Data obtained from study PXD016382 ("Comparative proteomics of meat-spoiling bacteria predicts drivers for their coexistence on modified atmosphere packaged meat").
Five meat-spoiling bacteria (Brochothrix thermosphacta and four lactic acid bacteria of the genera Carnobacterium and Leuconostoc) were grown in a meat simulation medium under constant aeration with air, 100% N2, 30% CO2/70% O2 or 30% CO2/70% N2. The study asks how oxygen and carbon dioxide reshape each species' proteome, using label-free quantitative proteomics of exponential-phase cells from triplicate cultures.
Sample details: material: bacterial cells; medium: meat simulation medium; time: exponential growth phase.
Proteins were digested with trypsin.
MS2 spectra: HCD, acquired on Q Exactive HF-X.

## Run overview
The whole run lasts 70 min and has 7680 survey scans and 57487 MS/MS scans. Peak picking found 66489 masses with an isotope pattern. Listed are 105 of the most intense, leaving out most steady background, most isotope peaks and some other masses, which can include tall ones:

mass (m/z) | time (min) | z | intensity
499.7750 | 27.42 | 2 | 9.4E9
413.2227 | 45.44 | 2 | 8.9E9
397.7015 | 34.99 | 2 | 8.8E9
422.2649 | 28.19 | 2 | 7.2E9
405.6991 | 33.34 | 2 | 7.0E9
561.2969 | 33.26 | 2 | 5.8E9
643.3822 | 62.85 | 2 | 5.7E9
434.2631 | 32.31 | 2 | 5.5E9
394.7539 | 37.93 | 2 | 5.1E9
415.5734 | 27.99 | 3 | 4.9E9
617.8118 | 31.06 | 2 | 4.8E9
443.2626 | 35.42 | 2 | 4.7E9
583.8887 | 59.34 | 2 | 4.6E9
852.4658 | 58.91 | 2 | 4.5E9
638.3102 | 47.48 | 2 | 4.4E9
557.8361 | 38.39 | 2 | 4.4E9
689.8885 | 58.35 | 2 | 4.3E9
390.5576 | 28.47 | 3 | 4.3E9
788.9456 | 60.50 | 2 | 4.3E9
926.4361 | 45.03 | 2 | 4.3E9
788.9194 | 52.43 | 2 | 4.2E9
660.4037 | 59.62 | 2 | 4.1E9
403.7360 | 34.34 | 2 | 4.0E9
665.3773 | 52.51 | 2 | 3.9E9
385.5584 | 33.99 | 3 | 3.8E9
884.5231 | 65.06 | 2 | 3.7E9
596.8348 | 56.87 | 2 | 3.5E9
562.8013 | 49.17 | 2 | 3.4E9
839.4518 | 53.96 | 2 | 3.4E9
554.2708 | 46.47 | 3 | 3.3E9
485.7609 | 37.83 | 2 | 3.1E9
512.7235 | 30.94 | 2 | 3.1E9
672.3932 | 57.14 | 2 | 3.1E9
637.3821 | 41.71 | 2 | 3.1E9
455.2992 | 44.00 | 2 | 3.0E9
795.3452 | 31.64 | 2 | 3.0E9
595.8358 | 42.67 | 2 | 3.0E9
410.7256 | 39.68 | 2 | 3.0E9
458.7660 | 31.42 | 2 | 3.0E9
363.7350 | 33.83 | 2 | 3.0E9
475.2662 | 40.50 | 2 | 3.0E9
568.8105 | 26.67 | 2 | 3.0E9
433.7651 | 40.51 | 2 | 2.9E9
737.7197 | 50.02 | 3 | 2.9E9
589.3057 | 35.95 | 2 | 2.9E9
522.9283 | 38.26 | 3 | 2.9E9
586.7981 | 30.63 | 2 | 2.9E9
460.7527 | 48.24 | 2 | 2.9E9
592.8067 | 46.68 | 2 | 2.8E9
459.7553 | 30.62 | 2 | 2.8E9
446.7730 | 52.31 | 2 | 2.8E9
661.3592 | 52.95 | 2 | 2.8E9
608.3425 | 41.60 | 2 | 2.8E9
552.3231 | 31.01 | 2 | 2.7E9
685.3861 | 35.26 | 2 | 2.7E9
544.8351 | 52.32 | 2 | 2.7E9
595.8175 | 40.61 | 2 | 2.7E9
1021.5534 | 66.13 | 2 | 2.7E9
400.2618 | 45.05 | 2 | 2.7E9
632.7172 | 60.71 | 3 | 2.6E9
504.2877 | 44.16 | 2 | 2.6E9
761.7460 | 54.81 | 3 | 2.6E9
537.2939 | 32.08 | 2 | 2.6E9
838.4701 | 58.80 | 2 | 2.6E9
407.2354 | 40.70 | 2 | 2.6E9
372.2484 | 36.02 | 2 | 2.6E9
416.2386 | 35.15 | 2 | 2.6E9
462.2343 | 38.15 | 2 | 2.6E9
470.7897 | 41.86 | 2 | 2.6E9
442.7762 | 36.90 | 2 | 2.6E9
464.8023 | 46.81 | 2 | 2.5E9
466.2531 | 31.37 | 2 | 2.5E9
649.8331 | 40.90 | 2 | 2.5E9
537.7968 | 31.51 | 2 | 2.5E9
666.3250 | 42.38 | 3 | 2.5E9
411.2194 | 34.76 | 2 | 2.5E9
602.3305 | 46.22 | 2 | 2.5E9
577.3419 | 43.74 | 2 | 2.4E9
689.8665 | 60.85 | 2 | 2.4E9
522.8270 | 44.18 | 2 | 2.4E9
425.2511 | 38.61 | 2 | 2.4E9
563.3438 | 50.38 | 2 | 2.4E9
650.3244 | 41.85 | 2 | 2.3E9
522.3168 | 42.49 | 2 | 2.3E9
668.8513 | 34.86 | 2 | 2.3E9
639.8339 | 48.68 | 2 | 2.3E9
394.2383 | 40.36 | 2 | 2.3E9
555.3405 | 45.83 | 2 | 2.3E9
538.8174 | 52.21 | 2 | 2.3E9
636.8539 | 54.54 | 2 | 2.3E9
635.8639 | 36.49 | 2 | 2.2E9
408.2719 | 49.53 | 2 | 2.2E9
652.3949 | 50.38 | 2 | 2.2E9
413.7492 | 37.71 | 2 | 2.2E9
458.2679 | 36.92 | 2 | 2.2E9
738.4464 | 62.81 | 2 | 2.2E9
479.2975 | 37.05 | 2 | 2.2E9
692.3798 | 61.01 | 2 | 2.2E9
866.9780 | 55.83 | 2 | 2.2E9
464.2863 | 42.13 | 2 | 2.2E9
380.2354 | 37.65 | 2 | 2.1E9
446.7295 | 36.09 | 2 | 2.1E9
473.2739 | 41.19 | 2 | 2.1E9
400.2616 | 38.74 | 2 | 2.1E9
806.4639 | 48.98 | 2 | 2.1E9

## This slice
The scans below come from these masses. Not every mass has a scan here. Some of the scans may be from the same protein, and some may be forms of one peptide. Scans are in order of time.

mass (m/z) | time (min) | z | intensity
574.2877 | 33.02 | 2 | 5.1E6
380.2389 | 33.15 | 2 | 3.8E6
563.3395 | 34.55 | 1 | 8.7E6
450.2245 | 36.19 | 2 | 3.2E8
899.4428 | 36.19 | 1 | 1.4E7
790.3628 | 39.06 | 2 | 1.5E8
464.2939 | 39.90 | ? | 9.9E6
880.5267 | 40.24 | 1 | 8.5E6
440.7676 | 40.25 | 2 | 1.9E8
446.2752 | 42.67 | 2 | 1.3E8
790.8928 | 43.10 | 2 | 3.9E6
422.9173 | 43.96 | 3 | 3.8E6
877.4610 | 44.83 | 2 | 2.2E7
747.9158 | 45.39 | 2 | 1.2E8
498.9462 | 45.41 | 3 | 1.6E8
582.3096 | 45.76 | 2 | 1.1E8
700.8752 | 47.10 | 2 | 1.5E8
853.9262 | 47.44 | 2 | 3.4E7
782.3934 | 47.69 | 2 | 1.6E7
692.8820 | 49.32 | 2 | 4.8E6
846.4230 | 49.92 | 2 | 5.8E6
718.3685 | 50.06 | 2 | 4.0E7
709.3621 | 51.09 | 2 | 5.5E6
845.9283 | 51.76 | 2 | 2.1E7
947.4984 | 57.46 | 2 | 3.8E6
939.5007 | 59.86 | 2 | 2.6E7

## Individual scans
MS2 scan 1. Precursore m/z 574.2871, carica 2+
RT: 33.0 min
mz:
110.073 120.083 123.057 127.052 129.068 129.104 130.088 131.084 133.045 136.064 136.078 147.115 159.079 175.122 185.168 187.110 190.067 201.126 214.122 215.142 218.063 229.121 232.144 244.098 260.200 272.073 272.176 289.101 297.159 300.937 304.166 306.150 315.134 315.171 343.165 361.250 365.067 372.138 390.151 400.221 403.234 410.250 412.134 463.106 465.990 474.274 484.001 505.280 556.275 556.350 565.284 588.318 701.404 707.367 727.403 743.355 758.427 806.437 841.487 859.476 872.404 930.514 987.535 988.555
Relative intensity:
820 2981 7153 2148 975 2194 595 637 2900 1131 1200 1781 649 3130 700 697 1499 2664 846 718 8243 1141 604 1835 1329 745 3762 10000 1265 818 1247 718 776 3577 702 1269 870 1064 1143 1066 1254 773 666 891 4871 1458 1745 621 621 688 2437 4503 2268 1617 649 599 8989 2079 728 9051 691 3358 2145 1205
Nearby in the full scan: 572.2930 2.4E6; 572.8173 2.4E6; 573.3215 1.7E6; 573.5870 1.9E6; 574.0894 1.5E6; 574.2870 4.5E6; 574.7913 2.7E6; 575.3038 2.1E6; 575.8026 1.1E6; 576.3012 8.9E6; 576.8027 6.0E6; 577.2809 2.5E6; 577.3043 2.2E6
Proposed peptides:
* C(cam)GATGLNAVER - 99%
Peaks accounted for: y1 at 175.12, y2 at 304.17, y3 at 403.23, y4 at 474.27, y5 at 588.32, y6 at 701.40, y7 at 758.43, y8 at 859.48, y9 at 930.51, y10 at 987.54, b2 at 218.06, b3 at 289.10, b4 at 390.15, b4-H2O at 372.14, a1 at 133.05, a2 at 190.07, precursor-H2O^2 at 565.28, internal GA at 129.07, internal TG-CO at 131.08, internal TG at 159.08, internal VE-CO at 201.13, internal VE at 229.12

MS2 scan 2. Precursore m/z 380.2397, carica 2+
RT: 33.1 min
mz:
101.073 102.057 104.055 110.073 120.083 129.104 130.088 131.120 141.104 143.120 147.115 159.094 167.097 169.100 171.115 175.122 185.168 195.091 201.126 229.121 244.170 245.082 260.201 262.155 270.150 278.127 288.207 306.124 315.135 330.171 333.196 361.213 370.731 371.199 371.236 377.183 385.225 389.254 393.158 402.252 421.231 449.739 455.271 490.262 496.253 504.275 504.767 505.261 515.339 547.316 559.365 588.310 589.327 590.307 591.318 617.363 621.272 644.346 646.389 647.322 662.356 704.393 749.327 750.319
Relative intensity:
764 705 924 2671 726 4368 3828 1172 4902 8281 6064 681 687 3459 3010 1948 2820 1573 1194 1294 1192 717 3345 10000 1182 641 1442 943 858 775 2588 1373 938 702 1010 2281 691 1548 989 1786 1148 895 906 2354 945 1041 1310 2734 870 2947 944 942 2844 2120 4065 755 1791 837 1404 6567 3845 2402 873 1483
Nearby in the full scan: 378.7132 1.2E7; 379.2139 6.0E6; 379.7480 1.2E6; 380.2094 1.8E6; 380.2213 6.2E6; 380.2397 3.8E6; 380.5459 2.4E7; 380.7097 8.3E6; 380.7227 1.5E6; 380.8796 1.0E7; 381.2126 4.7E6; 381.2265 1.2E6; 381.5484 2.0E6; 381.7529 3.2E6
Proposed peptides:
* IVTGEIK - 45%
* IGSLELK - 35%
* other - 20%
The evidence is split between these peptides.
Peaks accounted for (first sequence): y1 at 147.12, y2 at 260.20, y5 at 547.32, y6 at 646.39, b4 at 371.24, y1-H2O at 129.10, y1-NH3 at 130.09, a2 at 185.17, imm E at 102.06

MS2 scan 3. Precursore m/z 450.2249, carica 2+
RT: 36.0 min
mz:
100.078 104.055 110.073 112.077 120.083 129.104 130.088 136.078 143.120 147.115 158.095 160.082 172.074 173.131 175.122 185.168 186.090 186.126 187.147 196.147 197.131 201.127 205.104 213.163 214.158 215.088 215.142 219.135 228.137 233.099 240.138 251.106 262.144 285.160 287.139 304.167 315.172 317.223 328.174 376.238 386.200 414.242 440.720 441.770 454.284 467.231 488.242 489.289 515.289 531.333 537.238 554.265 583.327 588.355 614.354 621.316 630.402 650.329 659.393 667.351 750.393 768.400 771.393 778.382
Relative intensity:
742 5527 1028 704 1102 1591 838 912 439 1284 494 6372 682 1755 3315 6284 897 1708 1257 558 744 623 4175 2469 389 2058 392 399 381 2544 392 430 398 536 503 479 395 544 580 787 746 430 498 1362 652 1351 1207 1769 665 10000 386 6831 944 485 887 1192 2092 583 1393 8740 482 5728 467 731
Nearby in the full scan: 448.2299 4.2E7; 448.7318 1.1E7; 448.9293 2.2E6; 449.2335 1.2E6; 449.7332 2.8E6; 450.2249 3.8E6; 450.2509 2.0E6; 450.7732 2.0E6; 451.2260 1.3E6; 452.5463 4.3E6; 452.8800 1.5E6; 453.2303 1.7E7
Proposed peptides:
* MTLSYER - 99%
Peaks accounted for: y1 at 175.12, y2 at 304.17, y3 at 467.23, y4 at 554.27, y5 at 667.35, y6 at 768.40, b2 at 233.10, y1-NH3 at 158.10, y2-NH3 at 287.14, y4-NH3 at 537.24, y5-NH3 at 650.33, y6-H2O at 750.39, b2-H2O at 215.09, b3-H2O at 328.17, a2 at 205.10, internal LS-CO at 173.13, internal TL-CO at 187.15, internal TL-H2O at 197.13, internal LS at 201.13, internal TL at 215.14, internal SY at 251.11, imm M at 104.06, imm Y at 136.08

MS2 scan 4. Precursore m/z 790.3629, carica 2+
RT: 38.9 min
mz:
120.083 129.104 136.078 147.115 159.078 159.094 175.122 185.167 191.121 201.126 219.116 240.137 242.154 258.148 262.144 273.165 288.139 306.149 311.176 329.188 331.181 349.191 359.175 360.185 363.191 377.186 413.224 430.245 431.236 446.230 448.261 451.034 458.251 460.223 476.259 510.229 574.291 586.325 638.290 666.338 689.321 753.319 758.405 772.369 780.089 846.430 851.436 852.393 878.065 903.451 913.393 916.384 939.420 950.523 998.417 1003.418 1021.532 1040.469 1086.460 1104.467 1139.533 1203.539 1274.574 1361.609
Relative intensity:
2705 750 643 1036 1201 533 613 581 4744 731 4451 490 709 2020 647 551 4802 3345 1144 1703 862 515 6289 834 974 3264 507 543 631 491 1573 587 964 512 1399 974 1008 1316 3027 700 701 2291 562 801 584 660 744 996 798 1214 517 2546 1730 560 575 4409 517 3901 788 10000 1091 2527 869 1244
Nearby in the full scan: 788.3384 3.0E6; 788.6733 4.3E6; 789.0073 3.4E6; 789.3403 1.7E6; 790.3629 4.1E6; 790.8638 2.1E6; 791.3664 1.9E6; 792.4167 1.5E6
Proposed peptides:
* AFSAVTSYDGAM(ox)TDK - 99%
Peaks accounted for: y1 at 147.12, y2 at 262.14, y3 at 363.19, y4 at 510.23, y6 at 638.29, y7 at 753.32, y8 at 916.38, y9 at 1003.42, y10 at 1104.47, y11 at 1203.54, y12 at 1274.57, y13 at 1361.61, b2 at 219.12, b3 at 306.15, b4 at 377.19, b5 at 476.26, y1-H2O at 129.10, y4-CH4SO at 446.23, y6-CH4SO at 574.29, y7-CH4SO at 689.32, y9-CH4SO at 939.42, y10-CH4SO at 1040.47, y10-H2O at 1086.46, y11-CH4SO at 1139.53, b3-H2O at 288.14, b4-H2O at 359.18, b5-H2O at 458.25, a2 at 191.12, a4 at 349.19, a5 at 448.26, internal SA at 159.08, internal VT at 201.13, internal SAV-H2O at 240.14, internal SAV at 258.15, imm F at 120.08, imm Y at 136.08

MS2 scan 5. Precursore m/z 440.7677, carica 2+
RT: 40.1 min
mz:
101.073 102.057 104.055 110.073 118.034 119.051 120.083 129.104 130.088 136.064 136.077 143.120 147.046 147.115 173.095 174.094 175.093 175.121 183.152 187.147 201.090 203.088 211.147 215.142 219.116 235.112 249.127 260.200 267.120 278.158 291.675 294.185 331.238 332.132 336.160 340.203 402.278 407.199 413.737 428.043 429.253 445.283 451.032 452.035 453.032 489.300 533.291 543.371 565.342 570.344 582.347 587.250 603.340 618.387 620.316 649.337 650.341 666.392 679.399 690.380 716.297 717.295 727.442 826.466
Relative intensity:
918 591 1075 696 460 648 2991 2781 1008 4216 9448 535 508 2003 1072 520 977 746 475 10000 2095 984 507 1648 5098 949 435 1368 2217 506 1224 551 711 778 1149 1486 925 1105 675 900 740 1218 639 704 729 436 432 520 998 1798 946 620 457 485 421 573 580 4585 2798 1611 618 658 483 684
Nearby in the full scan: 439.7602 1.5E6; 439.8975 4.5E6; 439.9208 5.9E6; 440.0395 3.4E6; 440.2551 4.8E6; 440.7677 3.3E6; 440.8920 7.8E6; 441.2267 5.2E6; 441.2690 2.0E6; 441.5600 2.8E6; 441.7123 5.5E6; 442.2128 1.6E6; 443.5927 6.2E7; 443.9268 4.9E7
Proposed peptides:
* TLTYAALK - 99%
Peaks accounted for: y1 at 147.12, y2 at 260.20, y3 at 331.24, y4 at 402.28, y5 at 565.34, y6 at 666.39, b2 at 215.14, y1-H2O at 129.10, y1-NH3 at 130.09, a2 at 187.15, internal TYA at 336.16, internal TYAA at 407.20, imm Y at 136.08
Probable co-eluting peptide: YMAEFPHGQLK (3+, m/z 440.89): y4 at 445.28, y5 at 582.35, y6 at 679.40, y7 at 826.47

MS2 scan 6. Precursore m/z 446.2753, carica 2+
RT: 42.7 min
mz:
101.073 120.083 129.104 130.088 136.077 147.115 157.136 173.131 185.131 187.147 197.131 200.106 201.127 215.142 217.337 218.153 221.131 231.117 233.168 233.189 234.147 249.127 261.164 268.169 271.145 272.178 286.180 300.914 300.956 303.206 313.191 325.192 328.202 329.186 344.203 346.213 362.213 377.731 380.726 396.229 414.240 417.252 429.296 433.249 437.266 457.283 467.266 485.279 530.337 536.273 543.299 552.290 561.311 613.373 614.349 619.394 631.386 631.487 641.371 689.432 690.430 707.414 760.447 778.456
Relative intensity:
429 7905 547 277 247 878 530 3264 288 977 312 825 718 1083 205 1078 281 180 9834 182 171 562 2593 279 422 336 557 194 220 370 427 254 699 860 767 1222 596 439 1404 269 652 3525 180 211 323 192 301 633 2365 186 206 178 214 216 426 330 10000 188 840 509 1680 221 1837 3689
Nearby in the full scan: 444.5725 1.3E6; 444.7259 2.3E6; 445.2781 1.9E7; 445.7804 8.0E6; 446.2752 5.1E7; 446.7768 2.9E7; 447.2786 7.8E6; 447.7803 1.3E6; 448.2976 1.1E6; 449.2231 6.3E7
Proposed peptides:
* IFTLAQAK - 99%
Peaks accounted for: y1 at 147.12, y2 at 218.15, y3 at 346.21, y4 at 417.25, y5 at 530.34, y6 at 631.39, y7 at 778.46, b2 at 261.16, b3 at 362.21, y1-H2O at 129.10, y1-NH3 at 130.09, y2-NH3 at 201.13, y3-H2O at 328.20, y3-NH3 at 329.19, y6-H2O at 613.37, y7-H2O at 760.45, y7-H2O^2 at 380.73, b3-H2O at 344.20, b4-H2O at 457.28, a2 at 233.17, precursor-H2O^2 at 437.27, internal LA-CO at 157.14, internal LA at 185.13, internal TL-CO at 187.15, internal TL-H2O at 197.13, internal AQ at 200.11, internal TL at 215.14, internal FT-CO at 221.13, internal FT-H2O at 231.12, internal FT at 249.13, internal TLA-H2O at 268.17, internal AQA at 271.15, internal TLA at 286.18, internal LAQ at 313.19, internal TLAQ at 414.24, internal FTLA at 433.25, imm Q at 101.07, imm F at 120.08

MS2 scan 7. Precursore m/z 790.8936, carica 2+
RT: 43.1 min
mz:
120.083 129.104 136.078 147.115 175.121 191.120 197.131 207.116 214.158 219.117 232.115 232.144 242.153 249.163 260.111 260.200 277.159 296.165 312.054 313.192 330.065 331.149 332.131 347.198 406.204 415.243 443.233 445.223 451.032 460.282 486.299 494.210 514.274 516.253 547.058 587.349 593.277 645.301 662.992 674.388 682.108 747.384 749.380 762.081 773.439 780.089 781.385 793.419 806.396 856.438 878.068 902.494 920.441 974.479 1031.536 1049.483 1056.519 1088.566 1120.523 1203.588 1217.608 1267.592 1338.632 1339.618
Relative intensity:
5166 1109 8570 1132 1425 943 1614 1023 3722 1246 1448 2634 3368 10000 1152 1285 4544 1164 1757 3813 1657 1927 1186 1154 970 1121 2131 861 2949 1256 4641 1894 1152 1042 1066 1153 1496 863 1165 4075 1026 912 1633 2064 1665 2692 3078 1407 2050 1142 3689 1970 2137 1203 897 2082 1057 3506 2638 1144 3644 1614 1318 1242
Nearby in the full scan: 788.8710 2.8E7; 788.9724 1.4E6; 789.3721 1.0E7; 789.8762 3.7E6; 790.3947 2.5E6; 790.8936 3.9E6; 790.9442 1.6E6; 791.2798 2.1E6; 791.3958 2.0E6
Proposed peptides:
* QLAFAENGGVVM(ox)DGR picked at isotope +1 - 99%
Peaks accounted for: y1 at 175.12, y2 at 232.14, y4 at 494.21, y5 at 593.28, y8 at 806.40, y9 at 920.44, y10 at 1049.48, y11 at 1120.52, y12 at 1267.59, y13 at 1338.63, b2 at 242.15, b3 at 313.19, y9-CH4SO at 856.44, y11-CH4SO at 1056.52, y12-CH4SO at 1203.59, b3-NH3 at 296.17, b4-NH3 at 443.23, b5-NH3 at 514.27, a2 at 214.16, precursor-H2O^2 at 781.39, imm F at 120.08

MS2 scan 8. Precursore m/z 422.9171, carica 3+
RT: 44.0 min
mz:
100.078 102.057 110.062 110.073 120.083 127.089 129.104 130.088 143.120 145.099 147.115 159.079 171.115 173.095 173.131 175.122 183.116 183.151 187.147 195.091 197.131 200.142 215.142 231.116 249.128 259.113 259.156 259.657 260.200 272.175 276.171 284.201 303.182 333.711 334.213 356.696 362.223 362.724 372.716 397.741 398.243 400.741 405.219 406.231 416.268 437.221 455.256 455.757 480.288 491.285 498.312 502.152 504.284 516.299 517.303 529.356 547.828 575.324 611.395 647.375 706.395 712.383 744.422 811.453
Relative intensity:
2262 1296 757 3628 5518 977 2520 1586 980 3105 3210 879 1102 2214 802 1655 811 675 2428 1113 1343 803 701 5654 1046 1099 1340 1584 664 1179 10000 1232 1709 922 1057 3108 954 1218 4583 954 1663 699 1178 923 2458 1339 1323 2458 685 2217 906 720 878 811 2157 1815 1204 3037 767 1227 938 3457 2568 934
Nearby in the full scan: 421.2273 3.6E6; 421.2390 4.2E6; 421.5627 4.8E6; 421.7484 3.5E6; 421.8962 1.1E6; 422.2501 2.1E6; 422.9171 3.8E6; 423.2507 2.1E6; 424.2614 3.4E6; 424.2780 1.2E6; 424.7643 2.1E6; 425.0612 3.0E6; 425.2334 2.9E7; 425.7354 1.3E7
Proposed peptides:
* ATLGLVHAIDTR - 99%
Peaks accounted for: y1 at 175.12, y2 at 276.17, y4 at 504.28, y5 at 575.32, y6 at 712.38, y6^2 at 356.70, y7 at 811.45, y7^2 at 406.23, y9^2 at 491.29, y10^2 at 547.83, b2 at 173.10, a2 at 145.10, internal LGL at 284.20, internal HAID at 437.22, imm H at 110.07

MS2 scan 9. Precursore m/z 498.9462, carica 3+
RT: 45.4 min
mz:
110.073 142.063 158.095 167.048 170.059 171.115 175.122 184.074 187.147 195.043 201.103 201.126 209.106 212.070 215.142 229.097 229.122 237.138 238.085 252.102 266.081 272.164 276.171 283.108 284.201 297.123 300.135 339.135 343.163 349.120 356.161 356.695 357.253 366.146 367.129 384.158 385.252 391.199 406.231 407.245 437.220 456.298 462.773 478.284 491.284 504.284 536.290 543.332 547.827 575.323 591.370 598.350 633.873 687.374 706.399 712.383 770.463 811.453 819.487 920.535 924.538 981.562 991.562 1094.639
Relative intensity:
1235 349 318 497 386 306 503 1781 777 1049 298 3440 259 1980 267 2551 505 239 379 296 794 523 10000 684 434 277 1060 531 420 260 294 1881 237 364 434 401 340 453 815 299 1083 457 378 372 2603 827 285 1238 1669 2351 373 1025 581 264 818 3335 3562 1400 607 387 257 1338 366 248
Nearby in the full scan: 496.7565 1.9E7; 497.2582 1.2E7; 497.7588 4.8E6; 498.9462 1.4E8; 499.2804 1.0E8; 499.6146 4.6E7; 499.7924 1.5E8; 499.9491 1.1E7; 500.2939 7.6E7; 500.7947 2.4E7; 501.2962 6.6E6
Compared with scan 8, this peptide measures about 228.09 Da heavier. Recurring here: that scan's y4, y5, y6, y6^2, y7, y7^2, y9^2 and y10^2.
Proposed peptides:
* NNATLGLVHAIDTR - 99%
Peaks accounted for: y1 at 175.12, y2 at 276.17, y3 at 391.20, y4 at 504.28, y5 at 575.32, y6 at 712.38, y6^2 at 356.70, y7 at 811.45, y7^2 at 406.23, y8 at 924.54, y8^2 at 462.77, y9 at 981.56, y9^2 at 491.28, y10 at 1094.64, y10^2 at 547.83, y11^2 at 598.35, y12^2 at 633.87, b2 at 229.10, b3 at 300.14, y1-NH3 at 158.10, b2-NH3 at 212.07, b3-NH3 at 283.11, b4-NH3 at 384.16, a2 at 201.10, internal LG at 171.12, internal TL-CO at 187.15, internal HA at 209.11, internal TL at 215.14, internal VH at 237.14, internal TLG at 272.16, internal LGL at 284.20, internal TLGL at 385.25, internal GLVH at 407.25, internal HAID at 437.22, imm H at 110.07
Probable co-eluting peptide: DIGGISPLAR (2+, m/z 499.79): b2 at 229.12, b4 at 343.16, y4 at 456.30, y5 at 543.33, y8 at 770.46

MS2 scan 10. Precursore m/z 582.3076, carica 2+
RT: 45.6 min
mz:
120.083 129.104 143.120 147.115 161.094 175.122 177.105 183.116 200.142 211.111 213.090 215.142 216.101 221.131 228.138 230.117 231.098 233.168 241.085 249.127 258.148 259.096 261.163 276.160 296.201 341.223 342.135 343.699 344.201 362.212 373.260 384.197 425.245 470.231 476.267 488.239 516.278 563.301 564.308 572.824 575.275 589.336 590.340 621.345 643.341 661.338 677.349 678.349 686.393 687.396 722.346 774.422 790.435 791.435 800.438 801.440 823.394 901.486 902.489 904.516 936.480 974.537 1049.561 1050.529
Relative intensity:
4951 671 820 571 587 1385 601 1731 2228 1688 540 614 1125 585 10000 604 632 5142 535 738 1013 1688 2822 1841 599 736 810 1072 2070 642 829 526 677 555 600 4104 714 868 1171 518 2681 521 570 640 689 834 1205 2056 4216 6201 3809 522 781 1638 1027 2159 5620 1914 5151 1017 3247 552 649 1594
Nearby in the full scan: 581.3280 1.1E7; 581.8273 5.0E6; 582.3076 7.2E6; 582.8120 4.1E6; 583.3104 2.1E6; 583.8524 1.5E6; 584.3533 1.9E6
Proposed peptides:
* INITFSPDEK - 99%
Peaks accounted for: y1 at 147.12, y2 at 276.16, y4 at 488.24, y5 at 575.28, y6 at 722.35, y7 at 823.39, y8 at 936.48, y9 at 1050.53, b2 at 228.14, b3 at 341.22, y1-H2O at 129.10, y2-H2O at 258.15, y4-H2O at 470.23, b2-NH3 at 211.11, b4-NH3 at 425.25, a2 at 200.14, internal PD at 213.09, internal IT at 215.14, internal TF-CO at 221.13, internal TF at 249.13, internal PDE at 342.14, internal ITF-H2O at 344.20, internal ITF at 362.21, imm F at 120.08

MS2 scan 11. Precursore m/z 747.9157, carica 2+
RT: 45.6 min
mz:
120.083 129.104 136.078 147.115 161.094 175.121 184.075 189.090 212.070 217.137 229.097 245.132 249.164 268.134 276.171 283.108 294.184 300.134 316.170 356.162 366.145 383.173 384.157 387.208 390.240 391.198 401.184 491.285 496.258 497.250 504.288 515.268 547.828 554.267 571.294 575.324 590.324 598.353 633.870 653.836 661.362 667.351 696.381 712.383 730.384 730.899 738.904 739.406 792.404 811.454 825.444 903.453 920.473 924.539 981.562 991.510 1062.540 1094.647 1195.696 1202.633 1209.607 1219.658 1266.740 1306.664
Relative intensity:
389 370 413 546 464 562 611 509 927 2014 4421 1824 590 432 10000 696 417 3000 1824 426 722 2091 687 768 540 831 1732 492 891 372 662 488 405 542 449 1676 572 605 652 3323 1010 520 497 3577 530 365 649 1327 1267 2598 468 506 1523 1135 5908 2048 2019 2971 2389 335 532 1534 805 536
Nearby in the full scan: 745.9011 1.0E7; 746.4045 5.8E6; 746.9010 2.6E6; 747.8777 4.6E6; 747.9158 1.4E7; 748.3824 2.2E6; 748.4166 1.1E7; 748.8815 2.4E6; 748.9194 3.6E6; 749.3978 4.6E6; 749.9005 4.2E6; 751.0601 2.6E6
The same neutral mass as scan 9, at another charge and at about the same time. Recurring here: scan 9's y7, y8, y9, y9^2, y10, y10^2, y11^2 and y12^2.
Proposed peptides:
* NNATLGLVHAIDTR - 99%
Peaks accounted for: y1 at 175.12, y2 at 276.17, y3 at 391.20, y4 at 504.29, y5 at 575.32, y6 at 712.38, y7 at 811.45, y8 at 924.54, y9 at 981.56, y9^2 at 491.29, y10 at 1094.65, y10^2 at 547.83, y11 at 1195.70, y11^2 at 598.35, y12 at 1266.74, y12^2 at 633.87, b2 at 229.10, b3 at 300.13, b4 at 401.18, b6 at 571.29, b12 at 1219.66, b2-NH3 at 212.07, b3-NH3 at 283.11, b4-H2O at 383.17, b4-NH3 at 384.16, b5-H2O at 496.26, b6-NH3 at 554.27, b7-NH3 at 667.35, b12-NH3 at 1202.63, precursor-H2O^2 at 738.90, precursor-NH3^2 at 739.41

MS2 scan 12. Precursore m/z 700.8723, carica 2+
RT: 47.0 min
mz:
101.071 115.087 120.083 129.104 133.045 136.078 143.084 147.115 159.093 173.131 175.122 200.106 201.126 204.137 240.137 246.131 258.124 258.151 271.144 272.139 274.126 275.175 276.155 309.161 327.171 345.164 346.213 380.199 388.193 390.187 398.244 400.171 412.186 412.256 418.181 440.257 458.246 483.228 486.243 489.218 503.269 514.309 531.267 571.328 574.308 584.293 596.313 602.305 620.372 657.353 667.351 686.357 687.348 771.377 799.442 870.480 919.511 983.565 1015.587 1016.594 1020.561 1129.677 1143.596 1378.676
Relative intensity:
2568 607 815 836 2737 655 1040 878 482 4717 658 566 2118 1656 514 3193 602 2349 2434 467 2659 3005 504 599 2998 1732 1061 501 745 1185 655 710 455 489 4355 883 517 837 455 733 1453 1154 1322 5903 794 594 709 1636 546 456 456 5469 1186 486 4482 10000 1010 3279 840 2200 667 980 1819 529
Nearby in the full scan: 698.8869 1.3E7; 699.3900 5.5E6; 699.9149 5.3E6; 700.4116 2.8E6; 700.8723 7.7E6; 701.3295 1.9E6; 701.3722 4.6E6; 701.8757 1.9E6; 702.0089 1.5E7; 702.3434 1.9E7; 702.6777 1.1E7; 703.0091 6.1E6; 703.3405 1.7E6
Proposed peptides:
* SGIC(cam)IAIDGPAAAGK - 99%
Peaks accounted for: y1 at 147.12, y2 at 204.14, y3 at 275.18, y4 at 346.21, y6 at 514.31, y7 at 571.33, y8 at 686.36, y9 at 799.44, y10 at 870.48, y11 at 983.57, y12 at 1143.60, y14^2 at 657.35, b3 at 258.15, b4 at 418.18, b5 at 531.27, b6 at 602.31, y1-H2O at 129.10, b3-H2O at 240.14, b4-H2O at 400.17, b6-H2O at 584.29, a4 at 390.19, a5 at 503.27, a6 at 574.31, internal AA-CO at 115.09, internal AA at 143.08, internal AAG at 200.11, internal IC(cam)-CO at 246.13, internal AAAG at 271.14, internal IC(cam) at 274.13, internal C(cam)IA at 345.16, internal IC(cam)IA at 458.25, imm C(cam) at 133.05

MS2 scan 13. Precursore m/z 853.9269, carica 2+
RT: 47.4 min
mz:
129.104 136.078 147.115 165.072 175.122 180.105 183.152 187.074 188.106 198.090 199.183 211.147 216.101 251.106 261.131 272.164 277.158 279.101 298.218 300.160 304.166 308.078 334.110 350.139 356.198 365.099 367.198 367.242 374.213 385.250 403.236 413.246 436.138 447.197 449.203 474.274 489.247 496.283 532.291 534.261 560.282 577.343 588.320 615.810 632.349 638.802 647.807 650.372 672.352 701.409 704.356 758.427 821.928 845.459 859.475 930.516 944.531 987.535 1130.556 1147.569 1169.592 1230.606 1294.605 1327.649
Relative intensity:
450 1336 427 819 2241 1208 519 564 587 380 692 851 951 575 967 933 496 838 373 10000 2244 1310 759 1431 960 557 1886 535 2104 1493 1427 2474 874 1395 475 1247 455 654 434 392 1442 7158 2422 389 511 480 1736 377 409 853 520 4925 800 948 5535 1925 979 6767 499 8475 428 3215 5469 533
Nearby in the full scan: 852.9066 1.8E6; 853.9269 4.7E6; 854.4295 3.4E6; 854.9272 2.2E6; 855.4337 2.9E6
Against scan 1, the neutral mass is about 559.28 Da heavier. The peaks in common include that scan's y3, y4, y5, y6, y7, y8, y9 and y10.
Proposed peptides:
* ADLIM(ox)C(cam)GATGLNAVER - 99%
Peaks accounted for: y1 at 175.12, y2 at 304.17, y3 at 403.24, y4 at 474.27, y5 at 588.32, y6 at 701.41, y7 at 758.43, y8 at 859.48, y9 at 930.52, y10 at 987.54, y11 at 1147.57, y12 at 1294.61, y12^2 at 647.81, y13^2 at 704.36, b2 at 187.07, b3 at 300.16, b4 at 413.25, b5 at 560.28, y12-CH4SO at 1230.61, y12-CH4SO^2 at 615.81, y12-H2O^2 at 638.80, y13-CH4SO^2 at 672.35, b5-CH4SO at 496.28, a3 at 272.16, a4 at 385.25, a5 at 532.29, precursor-CH4SO^2 at 821.93, internal IM(ox) at 261.13, internal M(ox)C(cam) at 308.08, internal GLNA at 356.20, internal M(ox)C(cam)G at 365.10, internal LIM(ox) at 374.21, internal M(ox)C(cam)GA at 436.14, internal DLIM(ox) at 489.25

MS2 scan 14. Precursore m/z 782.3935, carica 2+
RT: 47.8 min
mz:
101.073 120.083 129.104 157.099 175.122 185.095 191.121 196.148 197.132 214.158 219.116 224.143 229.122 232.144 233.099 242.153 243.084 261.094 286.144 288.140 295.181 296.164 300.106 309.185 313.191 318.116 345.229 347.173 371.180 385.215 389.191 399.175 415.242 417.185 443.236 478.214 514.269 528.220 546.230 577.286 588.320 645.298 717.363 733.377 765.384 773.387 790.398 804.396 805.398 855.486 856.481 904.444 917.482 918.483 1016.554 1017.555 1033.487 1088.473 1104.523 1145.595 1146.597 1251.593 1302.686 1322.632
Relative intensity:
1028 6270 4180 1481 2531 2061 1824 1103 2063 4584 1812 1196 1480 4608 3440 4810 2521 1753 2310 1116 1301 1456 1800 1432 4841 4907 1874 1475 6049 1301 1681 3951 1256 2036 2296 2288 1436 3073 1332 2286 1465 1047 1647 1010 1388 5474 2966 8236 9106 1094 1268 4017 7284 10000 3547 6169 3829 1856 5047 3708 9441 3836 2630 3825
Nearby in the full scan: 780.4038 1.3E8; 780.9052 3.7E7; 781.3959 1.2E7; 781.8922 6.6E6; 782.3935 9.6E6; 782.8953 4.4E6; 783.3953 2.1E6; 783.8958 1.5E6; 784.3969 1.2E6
Proposed peptides:
* QLAFAENGGVVMDGR - 99%
Peaks accounted for: y1 at 175.12, y2 at 232.14, y3 at 347.17, y4 at 478.21, y5 at 577.29, y7 at 733.38, y8 at 790.40, y9 at 904.44, y10 at 1033.49, y11 at 1104.52, y12 at 1251.59, y13 at 1322.63, b2 at 242.15, b3 at 313.19, b2-H2O at 224.14, b3-H2O at 295.18, b3-NH3 at 296.16, b4-NH3 at 443.24, b5-NH3 at 514.27, a1 at 101.07, a2 at 214.16, precursor-H2O^2 at 773.39, imm F at 120.08
Probable co-eluting peptide: EMGVEVISENEGLR (2+, m/z 781.39): b2 at 261.09, b3 at 318.12, y3 at 345.23, b4 at 417.19, b5 at 546.23, y5 at 588.32, b6 at 645.30, y6 at 717.36, y7 at 804.40, y8 at 917.48, y9 at 1016.55, y10 at 1145.60

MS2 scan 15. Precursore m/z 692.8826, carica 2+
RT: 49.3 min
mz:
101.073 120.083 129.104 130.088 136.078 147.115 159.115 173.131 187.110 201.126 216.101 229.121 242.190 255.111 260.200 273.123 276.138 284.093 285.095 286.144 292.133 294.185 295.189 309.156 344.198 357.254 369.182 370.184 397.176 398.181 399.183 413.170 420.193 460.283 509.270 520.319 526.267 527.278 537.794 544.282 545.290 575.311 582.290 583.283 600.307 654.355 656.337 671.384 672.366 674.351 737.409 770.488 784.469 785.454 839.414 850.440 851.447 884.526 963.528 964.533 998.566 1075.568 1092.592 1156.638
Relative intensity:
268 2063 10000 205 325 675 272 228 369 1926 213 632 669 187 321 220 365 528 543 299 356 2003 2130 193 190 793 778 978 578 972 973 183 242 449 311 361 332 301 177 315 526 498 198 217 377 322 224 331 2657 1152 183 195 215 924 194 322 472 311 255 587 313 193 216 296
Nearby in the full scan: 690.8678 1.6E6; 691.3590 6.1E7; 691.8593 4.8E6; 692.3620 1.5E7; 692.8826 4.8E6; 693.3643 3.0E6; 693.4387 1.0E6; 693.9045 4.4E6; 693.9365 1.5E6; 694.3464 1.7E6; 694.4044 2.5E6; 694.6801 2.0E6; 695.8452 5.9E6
Proposed peptides:
* DIGTNVLPN(deam)AELK - 99%
Peaks accounted for: y1 at 147.12, y2 at 260.20, y4 at 460.28, y5 at 575.31, y6 at 672.37, y7 at 785.45, y8 at 884.53, y9 at 998.57, y11 at 1156.64, b2 at 229.12, b3 at 286.14, b6 at 600.31, y1-H2O at 129.10, y1-NH3 at 130.09, y2-H2O at 242.19, y6-H2O at 654.36, b4-H2O at 369.18, b6-NH3 at 583.28, a2 at 201.13, internal GTN-H2O at 255.11, internal GTN at 273.12, internal PN(deam)AE at 413.17

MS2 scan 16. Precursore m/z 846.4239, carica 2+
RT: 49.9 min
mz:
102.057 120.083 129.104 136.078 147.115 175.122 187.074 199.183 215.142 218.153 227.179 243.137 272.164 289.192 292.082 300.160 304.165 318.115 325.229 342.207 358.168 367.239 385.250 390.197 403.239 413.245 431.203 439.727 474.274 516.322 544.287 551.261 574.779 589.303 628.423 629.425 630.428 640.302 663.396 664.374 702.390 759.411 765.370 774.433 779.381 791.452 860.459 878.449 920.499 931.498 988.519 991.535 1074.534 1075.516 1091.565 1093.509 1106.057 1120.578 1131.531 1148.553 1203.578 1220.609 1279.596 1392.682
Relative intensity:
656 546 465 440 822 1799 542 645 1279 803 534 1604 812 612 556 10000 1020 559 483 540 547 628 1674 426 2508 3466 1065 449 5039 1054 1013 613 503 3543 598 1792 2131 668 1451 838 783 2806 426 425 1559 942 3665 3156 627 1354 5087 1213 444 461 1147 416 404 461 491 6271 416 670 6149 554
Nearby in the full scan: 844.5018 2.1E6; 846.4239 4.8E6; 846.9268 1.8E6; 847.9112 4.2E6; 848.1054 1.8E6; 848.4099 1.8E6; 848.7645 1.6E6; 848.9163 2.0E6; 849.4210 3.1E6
Against scan 13, the neutral mass is about 15.01 Da lighter. Recurring here: that scan's b2, b3, b4, y1, y2, y3 and y4. Moved by the same mass, divided by the ion's charge: that scan's y12 to 1279.60, y12^2 to 640.30.
Proposed peptides:
* ADLIMC(cam)GATGLN(deam)AVER - 99%
Peaks accounted for: y1 at 175.12, y2 at 304.17, y3 at 403.24, y4 at 474.27, y5 at 589.30, y6 at 702.39, y7 at 759.41, y8 at 860.46, y9 at 931.50, y10 at 988.52, y11 at 1148.55, y11^2 at 574.78, y12 at 1279.60, y12^2 at 640.30, y13 at 1392.68, b2 at 187.07, b3 at 300.16, b4 at 413.25, b5 at 544.29, y11-NH3 at 1131.53, a3 at 272.16, a4 at 385.25, internal LI-CO at 199.18, internal LI at 227.18, internal MC(cam) at 292.08, internal DLI at 342.21, imm E at 102.06

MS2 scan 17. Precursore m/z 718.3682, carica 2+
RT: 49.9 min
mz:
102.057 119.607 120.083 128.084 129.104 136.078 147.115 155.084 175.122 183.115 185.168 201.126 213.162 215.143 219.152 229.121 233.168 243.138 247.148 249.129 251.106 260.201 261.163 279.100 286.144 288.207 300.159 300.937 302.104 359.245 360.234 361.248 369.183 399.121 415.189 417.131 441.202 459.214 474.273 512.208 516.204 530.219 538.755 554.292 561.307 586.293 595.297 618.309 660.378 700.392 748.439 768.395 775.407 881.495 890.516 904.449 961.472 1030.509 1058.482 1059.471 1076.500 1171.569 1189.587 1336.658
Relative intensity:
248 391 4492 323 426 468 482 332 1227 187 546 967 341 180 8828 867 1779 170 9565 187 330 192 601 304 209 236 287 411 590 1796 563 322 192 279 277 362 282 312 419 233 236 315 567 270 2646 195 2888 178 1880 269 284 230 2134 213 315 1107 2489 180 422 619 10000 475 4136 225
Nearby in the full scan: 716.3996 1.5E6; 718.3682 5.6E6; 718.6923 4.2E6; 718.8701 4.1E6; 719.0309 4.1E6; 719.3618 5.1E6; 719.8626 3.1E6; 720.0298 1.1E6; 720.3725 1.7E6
Proposed peptides:
* VFLN(deam)GEDVSDAIR - 99%
Peaks accounted for: y1 at 175.12, y2 at 288.21, y3 at 359.25, y4 at 474.27, y5 at 561.31, y6 at 660.38, y7 at 775.41, y8 at 904.45, y9 at 961.47, y10 at 1076.50, y10^2 at 538.76, y11 at 1189.59, y11^2 at 595.30, y12 at 1336.66, b2 at 247.15, b3 at 360.23, y10-H2O at 1058.48, y11-H2O at 1171.57, y11-H2O^2 at 586.29, b10-H2O at 1059.47, a2 at 219.15, internal LN(deam)-CO at 201.13, internal LN(deam) at 229.12, internal FL-CO at 233.17, internal FL at 261.16, internal LN(deam)G at 286.14, internal DAI at 300.16, internal N(deam)GE at 302.10, internal LN(deam)GE at 415.19, internal N(deam)GED at 417.13, imm E at 102.06, imm F at 120.08

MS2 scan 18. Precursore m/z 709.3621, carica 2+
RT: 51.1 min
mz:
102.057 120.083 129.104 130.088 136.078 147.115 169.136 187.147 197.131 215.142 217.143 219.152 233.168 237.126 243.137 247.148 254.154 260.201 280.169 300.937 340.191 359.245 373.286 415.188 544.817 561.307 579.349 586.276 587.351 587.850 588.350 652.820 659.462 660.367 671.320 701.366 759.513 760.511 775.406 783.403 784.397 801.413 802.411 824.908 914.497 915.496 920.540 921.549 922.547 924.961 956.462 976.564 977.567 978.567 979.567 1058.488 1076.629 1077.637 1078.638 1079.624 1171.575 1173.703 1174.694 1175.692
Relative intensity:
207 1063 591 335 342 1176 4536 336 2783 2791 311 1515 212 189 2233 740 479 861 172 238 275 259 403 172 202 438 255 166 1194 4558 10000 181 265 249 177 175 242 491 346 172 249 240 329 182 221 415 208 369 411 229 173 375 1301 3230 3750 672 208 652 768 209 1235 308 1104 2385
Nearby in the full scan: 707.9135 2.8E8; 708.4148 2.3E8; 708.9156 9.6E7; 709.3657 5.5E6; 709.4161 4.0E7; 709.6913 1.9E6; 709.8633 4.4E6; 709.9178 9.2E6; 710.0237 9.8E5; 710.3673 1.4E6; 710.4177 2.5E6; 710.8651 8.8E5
Proposed peptides:
* VFLN(-nh3)GEDVSDAIR - 35%
* other - 65%
Peaks accounted for: y3 at 359.25, y5 at 561.31, y7 at 775.41, y10 at 1058.49, y11 at 1171.58, b2 at 247.15, a2 at 219.15, imm E at 102.06, imm F at 120.08

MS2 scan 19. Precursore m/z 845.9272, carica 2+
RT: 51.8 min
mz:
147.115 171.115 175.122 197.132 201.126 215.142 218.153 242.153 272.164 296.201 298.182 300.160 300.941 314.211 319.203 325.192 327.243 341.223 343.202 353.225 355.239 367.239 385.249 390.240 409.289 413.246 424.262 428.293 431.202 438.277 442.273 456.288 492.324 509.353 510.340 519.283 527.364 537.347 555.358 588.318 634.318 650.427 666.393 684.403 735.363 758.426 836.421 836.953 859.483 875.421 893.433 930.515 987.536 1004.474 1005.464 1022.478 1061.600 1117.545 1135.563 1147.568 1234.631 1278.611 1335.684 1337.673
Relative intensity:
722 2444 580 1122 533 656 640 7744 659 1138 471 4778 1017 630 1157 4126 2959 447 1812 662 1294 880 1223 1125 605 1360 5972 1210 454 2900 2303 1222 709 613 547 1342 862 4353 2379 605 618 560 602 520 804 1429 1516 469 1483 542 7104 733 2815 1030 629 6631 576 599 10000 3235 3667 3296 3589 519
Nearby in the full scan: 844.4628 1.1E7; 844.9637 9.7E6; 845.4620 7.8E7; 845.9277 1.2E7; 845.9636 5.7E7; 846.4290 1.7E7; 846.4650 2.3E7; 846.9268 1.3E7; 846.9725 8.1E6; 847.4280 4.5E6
Compared with scan 16, this peptide measures about 0.99 Da lighter. Shared peaks include scan 16's b3, b4 and y1. Moved by the same mass: that scan's y5 to 588.32, y7 to 758.43, y8 to 859.48, y9 to 930.52, y10 to 987.54.
Proposed peptides:
* ADLIMC(cam)GATGLNAVER - 99%
Peaks accounted for: y1 at 175.12, y5 at 588.32, y7 at 758.43, y8 at 859.48, y9 at 930.52, y10 at 987.54, y11 at 1147.57, y12 at 1278.61, b3 at 300.16, b4 at 413.25, a3 at 272.16, a4 at 385.25

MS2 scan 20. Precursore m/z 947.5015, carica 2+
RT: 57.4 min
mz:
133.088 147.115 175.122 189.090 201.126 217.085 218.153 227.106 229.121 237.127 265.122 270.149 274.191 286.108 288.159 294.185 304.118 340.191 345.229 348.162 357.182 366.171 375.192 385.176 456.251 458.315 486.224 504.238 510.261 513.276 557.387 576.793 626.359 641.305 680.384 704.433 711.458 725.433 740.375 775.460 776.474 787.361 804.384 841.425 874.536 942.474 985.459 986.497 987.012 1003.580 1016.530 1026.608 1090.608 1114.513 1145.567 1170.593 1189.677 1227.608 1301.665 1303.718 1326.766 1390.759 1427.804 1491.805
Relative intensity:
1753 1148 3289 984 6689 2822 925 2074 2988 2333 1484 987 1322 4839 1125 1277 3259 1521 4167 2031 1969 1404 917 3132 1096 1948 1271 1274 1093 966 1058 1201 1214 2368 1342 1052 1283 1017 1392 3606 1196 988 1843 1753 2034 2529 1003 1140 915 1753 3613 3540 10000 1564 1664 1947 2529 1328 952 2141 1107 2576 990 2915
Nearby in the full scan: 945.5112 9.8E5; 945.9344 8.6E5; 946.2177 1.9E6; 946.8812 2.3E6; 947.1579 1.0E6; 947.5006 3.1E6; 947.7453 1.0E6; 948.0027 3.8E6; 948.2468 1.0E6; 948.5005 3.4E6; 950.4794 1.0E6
Proposed peptides:
* SESVTSNVSEVAM(ox)VLAVR - 99%
Peaks accounted for: y1 at 175.12, y2 at 274.19, y3 at 345.23, y4 at 458.32, y5 at 557.39, y7 at 775.46, y8 at 874.54, y9 at 1003.58, y10 at 1090.61, y11 at 1189.68, y12 at 1303.72, y13 at 1390.76, y14 at 1491.81, b2 at 217.09, b3 at 304.12, b5 at 504.24, b8 at 804.38, y7-CH4SO at 711.46, y10-CH4SO at 1026.61, y14-CH4SO at 1427.80, b3-H2O at 286.11, b4-H2O at 385.18, b5-H2O at 486.22, b8-NH3 at 787.36, a2 at 189.09, internal VT at 201.13, internal EV at 229.12, internal SVT-H2O at 270.15, internal SVT at 288.16, internal SVTS at 375.19

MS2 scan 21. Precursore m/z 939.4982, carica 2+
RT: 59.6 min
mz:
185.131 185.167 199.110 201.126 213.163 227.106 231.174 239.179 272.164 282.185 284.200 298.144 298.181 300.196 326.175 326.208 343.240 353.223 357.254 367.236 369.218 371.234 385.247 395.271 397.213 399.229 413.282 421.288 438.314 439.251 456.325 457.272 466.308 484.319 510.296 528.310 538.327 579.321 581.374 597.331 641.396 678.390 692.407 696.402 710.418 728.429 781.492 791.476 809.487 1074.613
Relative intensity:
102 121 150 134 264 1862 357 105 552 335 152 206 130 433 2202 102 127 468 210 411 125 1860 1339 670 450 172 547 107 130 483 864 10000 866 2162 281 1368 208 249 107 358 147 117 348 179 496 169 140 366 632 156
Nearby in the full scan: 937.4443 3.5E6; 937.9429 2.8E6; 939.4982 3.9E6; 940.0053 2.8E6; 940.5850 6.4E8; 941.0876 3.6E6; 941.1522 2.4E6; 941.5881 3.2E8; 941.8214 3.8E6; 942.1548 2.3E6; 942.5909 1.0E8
Proposed peptides:
* SESVTSNVSEVAMVLAVR - 60%
* other - 40%
Peaks accounted for: y10 at 1074.61

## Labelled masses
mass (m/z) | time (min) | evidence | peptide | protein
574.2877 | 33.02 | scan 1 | C(cam)GATGLNAVER | Universal stress protein (A0A1D2JZV5)
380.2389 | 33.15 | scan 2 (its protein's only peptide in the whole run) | IVTGEIK (only a guess) | Terminase large subunit (A0AAW9K7Y1), if the peptide is right (rests on one peptide)
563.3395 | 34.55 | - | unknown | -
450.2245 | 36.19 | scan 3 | MTLSYER | Universal stress protein (A0A1D2JZV5)
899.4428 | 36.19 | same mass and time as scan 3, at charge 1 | MTLSYER | Universal stress protein (A0A1D2JZV5)
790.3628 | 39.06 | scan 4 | AFSAVTSYDGAM(ox)TDK | Universal stress protein (A0A1D2JZV5)
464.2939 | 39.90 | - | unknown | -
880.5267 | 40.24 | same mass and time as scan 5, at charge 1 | TLTYAALK | cmk
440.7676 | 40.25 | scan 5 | TLTYAALK | cmk
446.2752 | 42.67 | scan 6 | IFTLAQAK | cmk
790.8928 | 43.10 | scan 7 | QLAFAENGGVVM(ox)DGR picked at isotope +1 | cmk
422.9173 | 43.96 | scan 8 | ATLGLVHAIDTR | Universal stress protein (A0A1D2JZV5)
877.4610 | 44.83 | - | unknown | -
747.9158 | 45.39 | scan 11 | NNATLGLVHAIDTR | Universal stress protein (A0A1D2JZV5)
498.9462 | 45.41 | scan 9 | NNATLGLVHAIDTR | Universal stress protein (A0A1D2JZV5)
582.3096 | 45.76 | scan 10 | INITFSPDEK | cmk
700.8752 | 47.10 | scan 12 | SGIC(cam)IAIDGPAAAGK | cmk
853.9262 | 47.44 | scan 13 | ADLIM(ox)C(cam)GATGLNAVER | Universal stress protein (A0A1D2JZV5)
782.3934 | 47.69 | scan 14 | QLAFAENGGVVMDGR | cmk
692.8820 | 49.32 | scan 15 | DIGTNVLPN(deam)AELK | cmk
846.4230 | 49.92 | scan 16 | ADLIMC(cam)GATGLN(deam)AVER | Universal stress protein (A0A1D2JZV5)
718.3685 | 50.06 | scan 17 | VFLN(deam)GEDVSDAIR | cmk
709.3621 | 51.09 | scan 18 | VFLN(-nh3)GEDVSDAIR (only a guess) | cmk, if the peptide is right
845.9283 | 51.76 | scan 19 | ADLIMC(cam)GATGLNAVER | Universal stress protein (A0A1D2JZV5)
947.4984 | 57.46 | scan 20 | SESVTSNVSEVAM(ox)VLAVR | cmk
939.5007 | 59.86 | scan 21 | SESVTSNVSEVAMVLAVR (uncertain) | cmk, if the peptide is right

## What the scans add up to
- Scans 1, 3, 4, 8, 9, 11, 13, 16 and 19: 6 peptides of Universal stress protein (BTBSAS_10282, A0A1D2JZV5). These scans cover residues 1-7, 32-60 and 107-122 of its 153 residues.
- Scans 5, 6, 7, 10, 12, 14, 15, 17 and 20: 8 peptides of Cytidylate kinase (cmk, A0A1D2LVR7). These scans cover residues 2-16, 40-47, 65-74, 80-110, 117-144 and 217-224 of its 227 residues. Scans 18 and 21 may belong here too.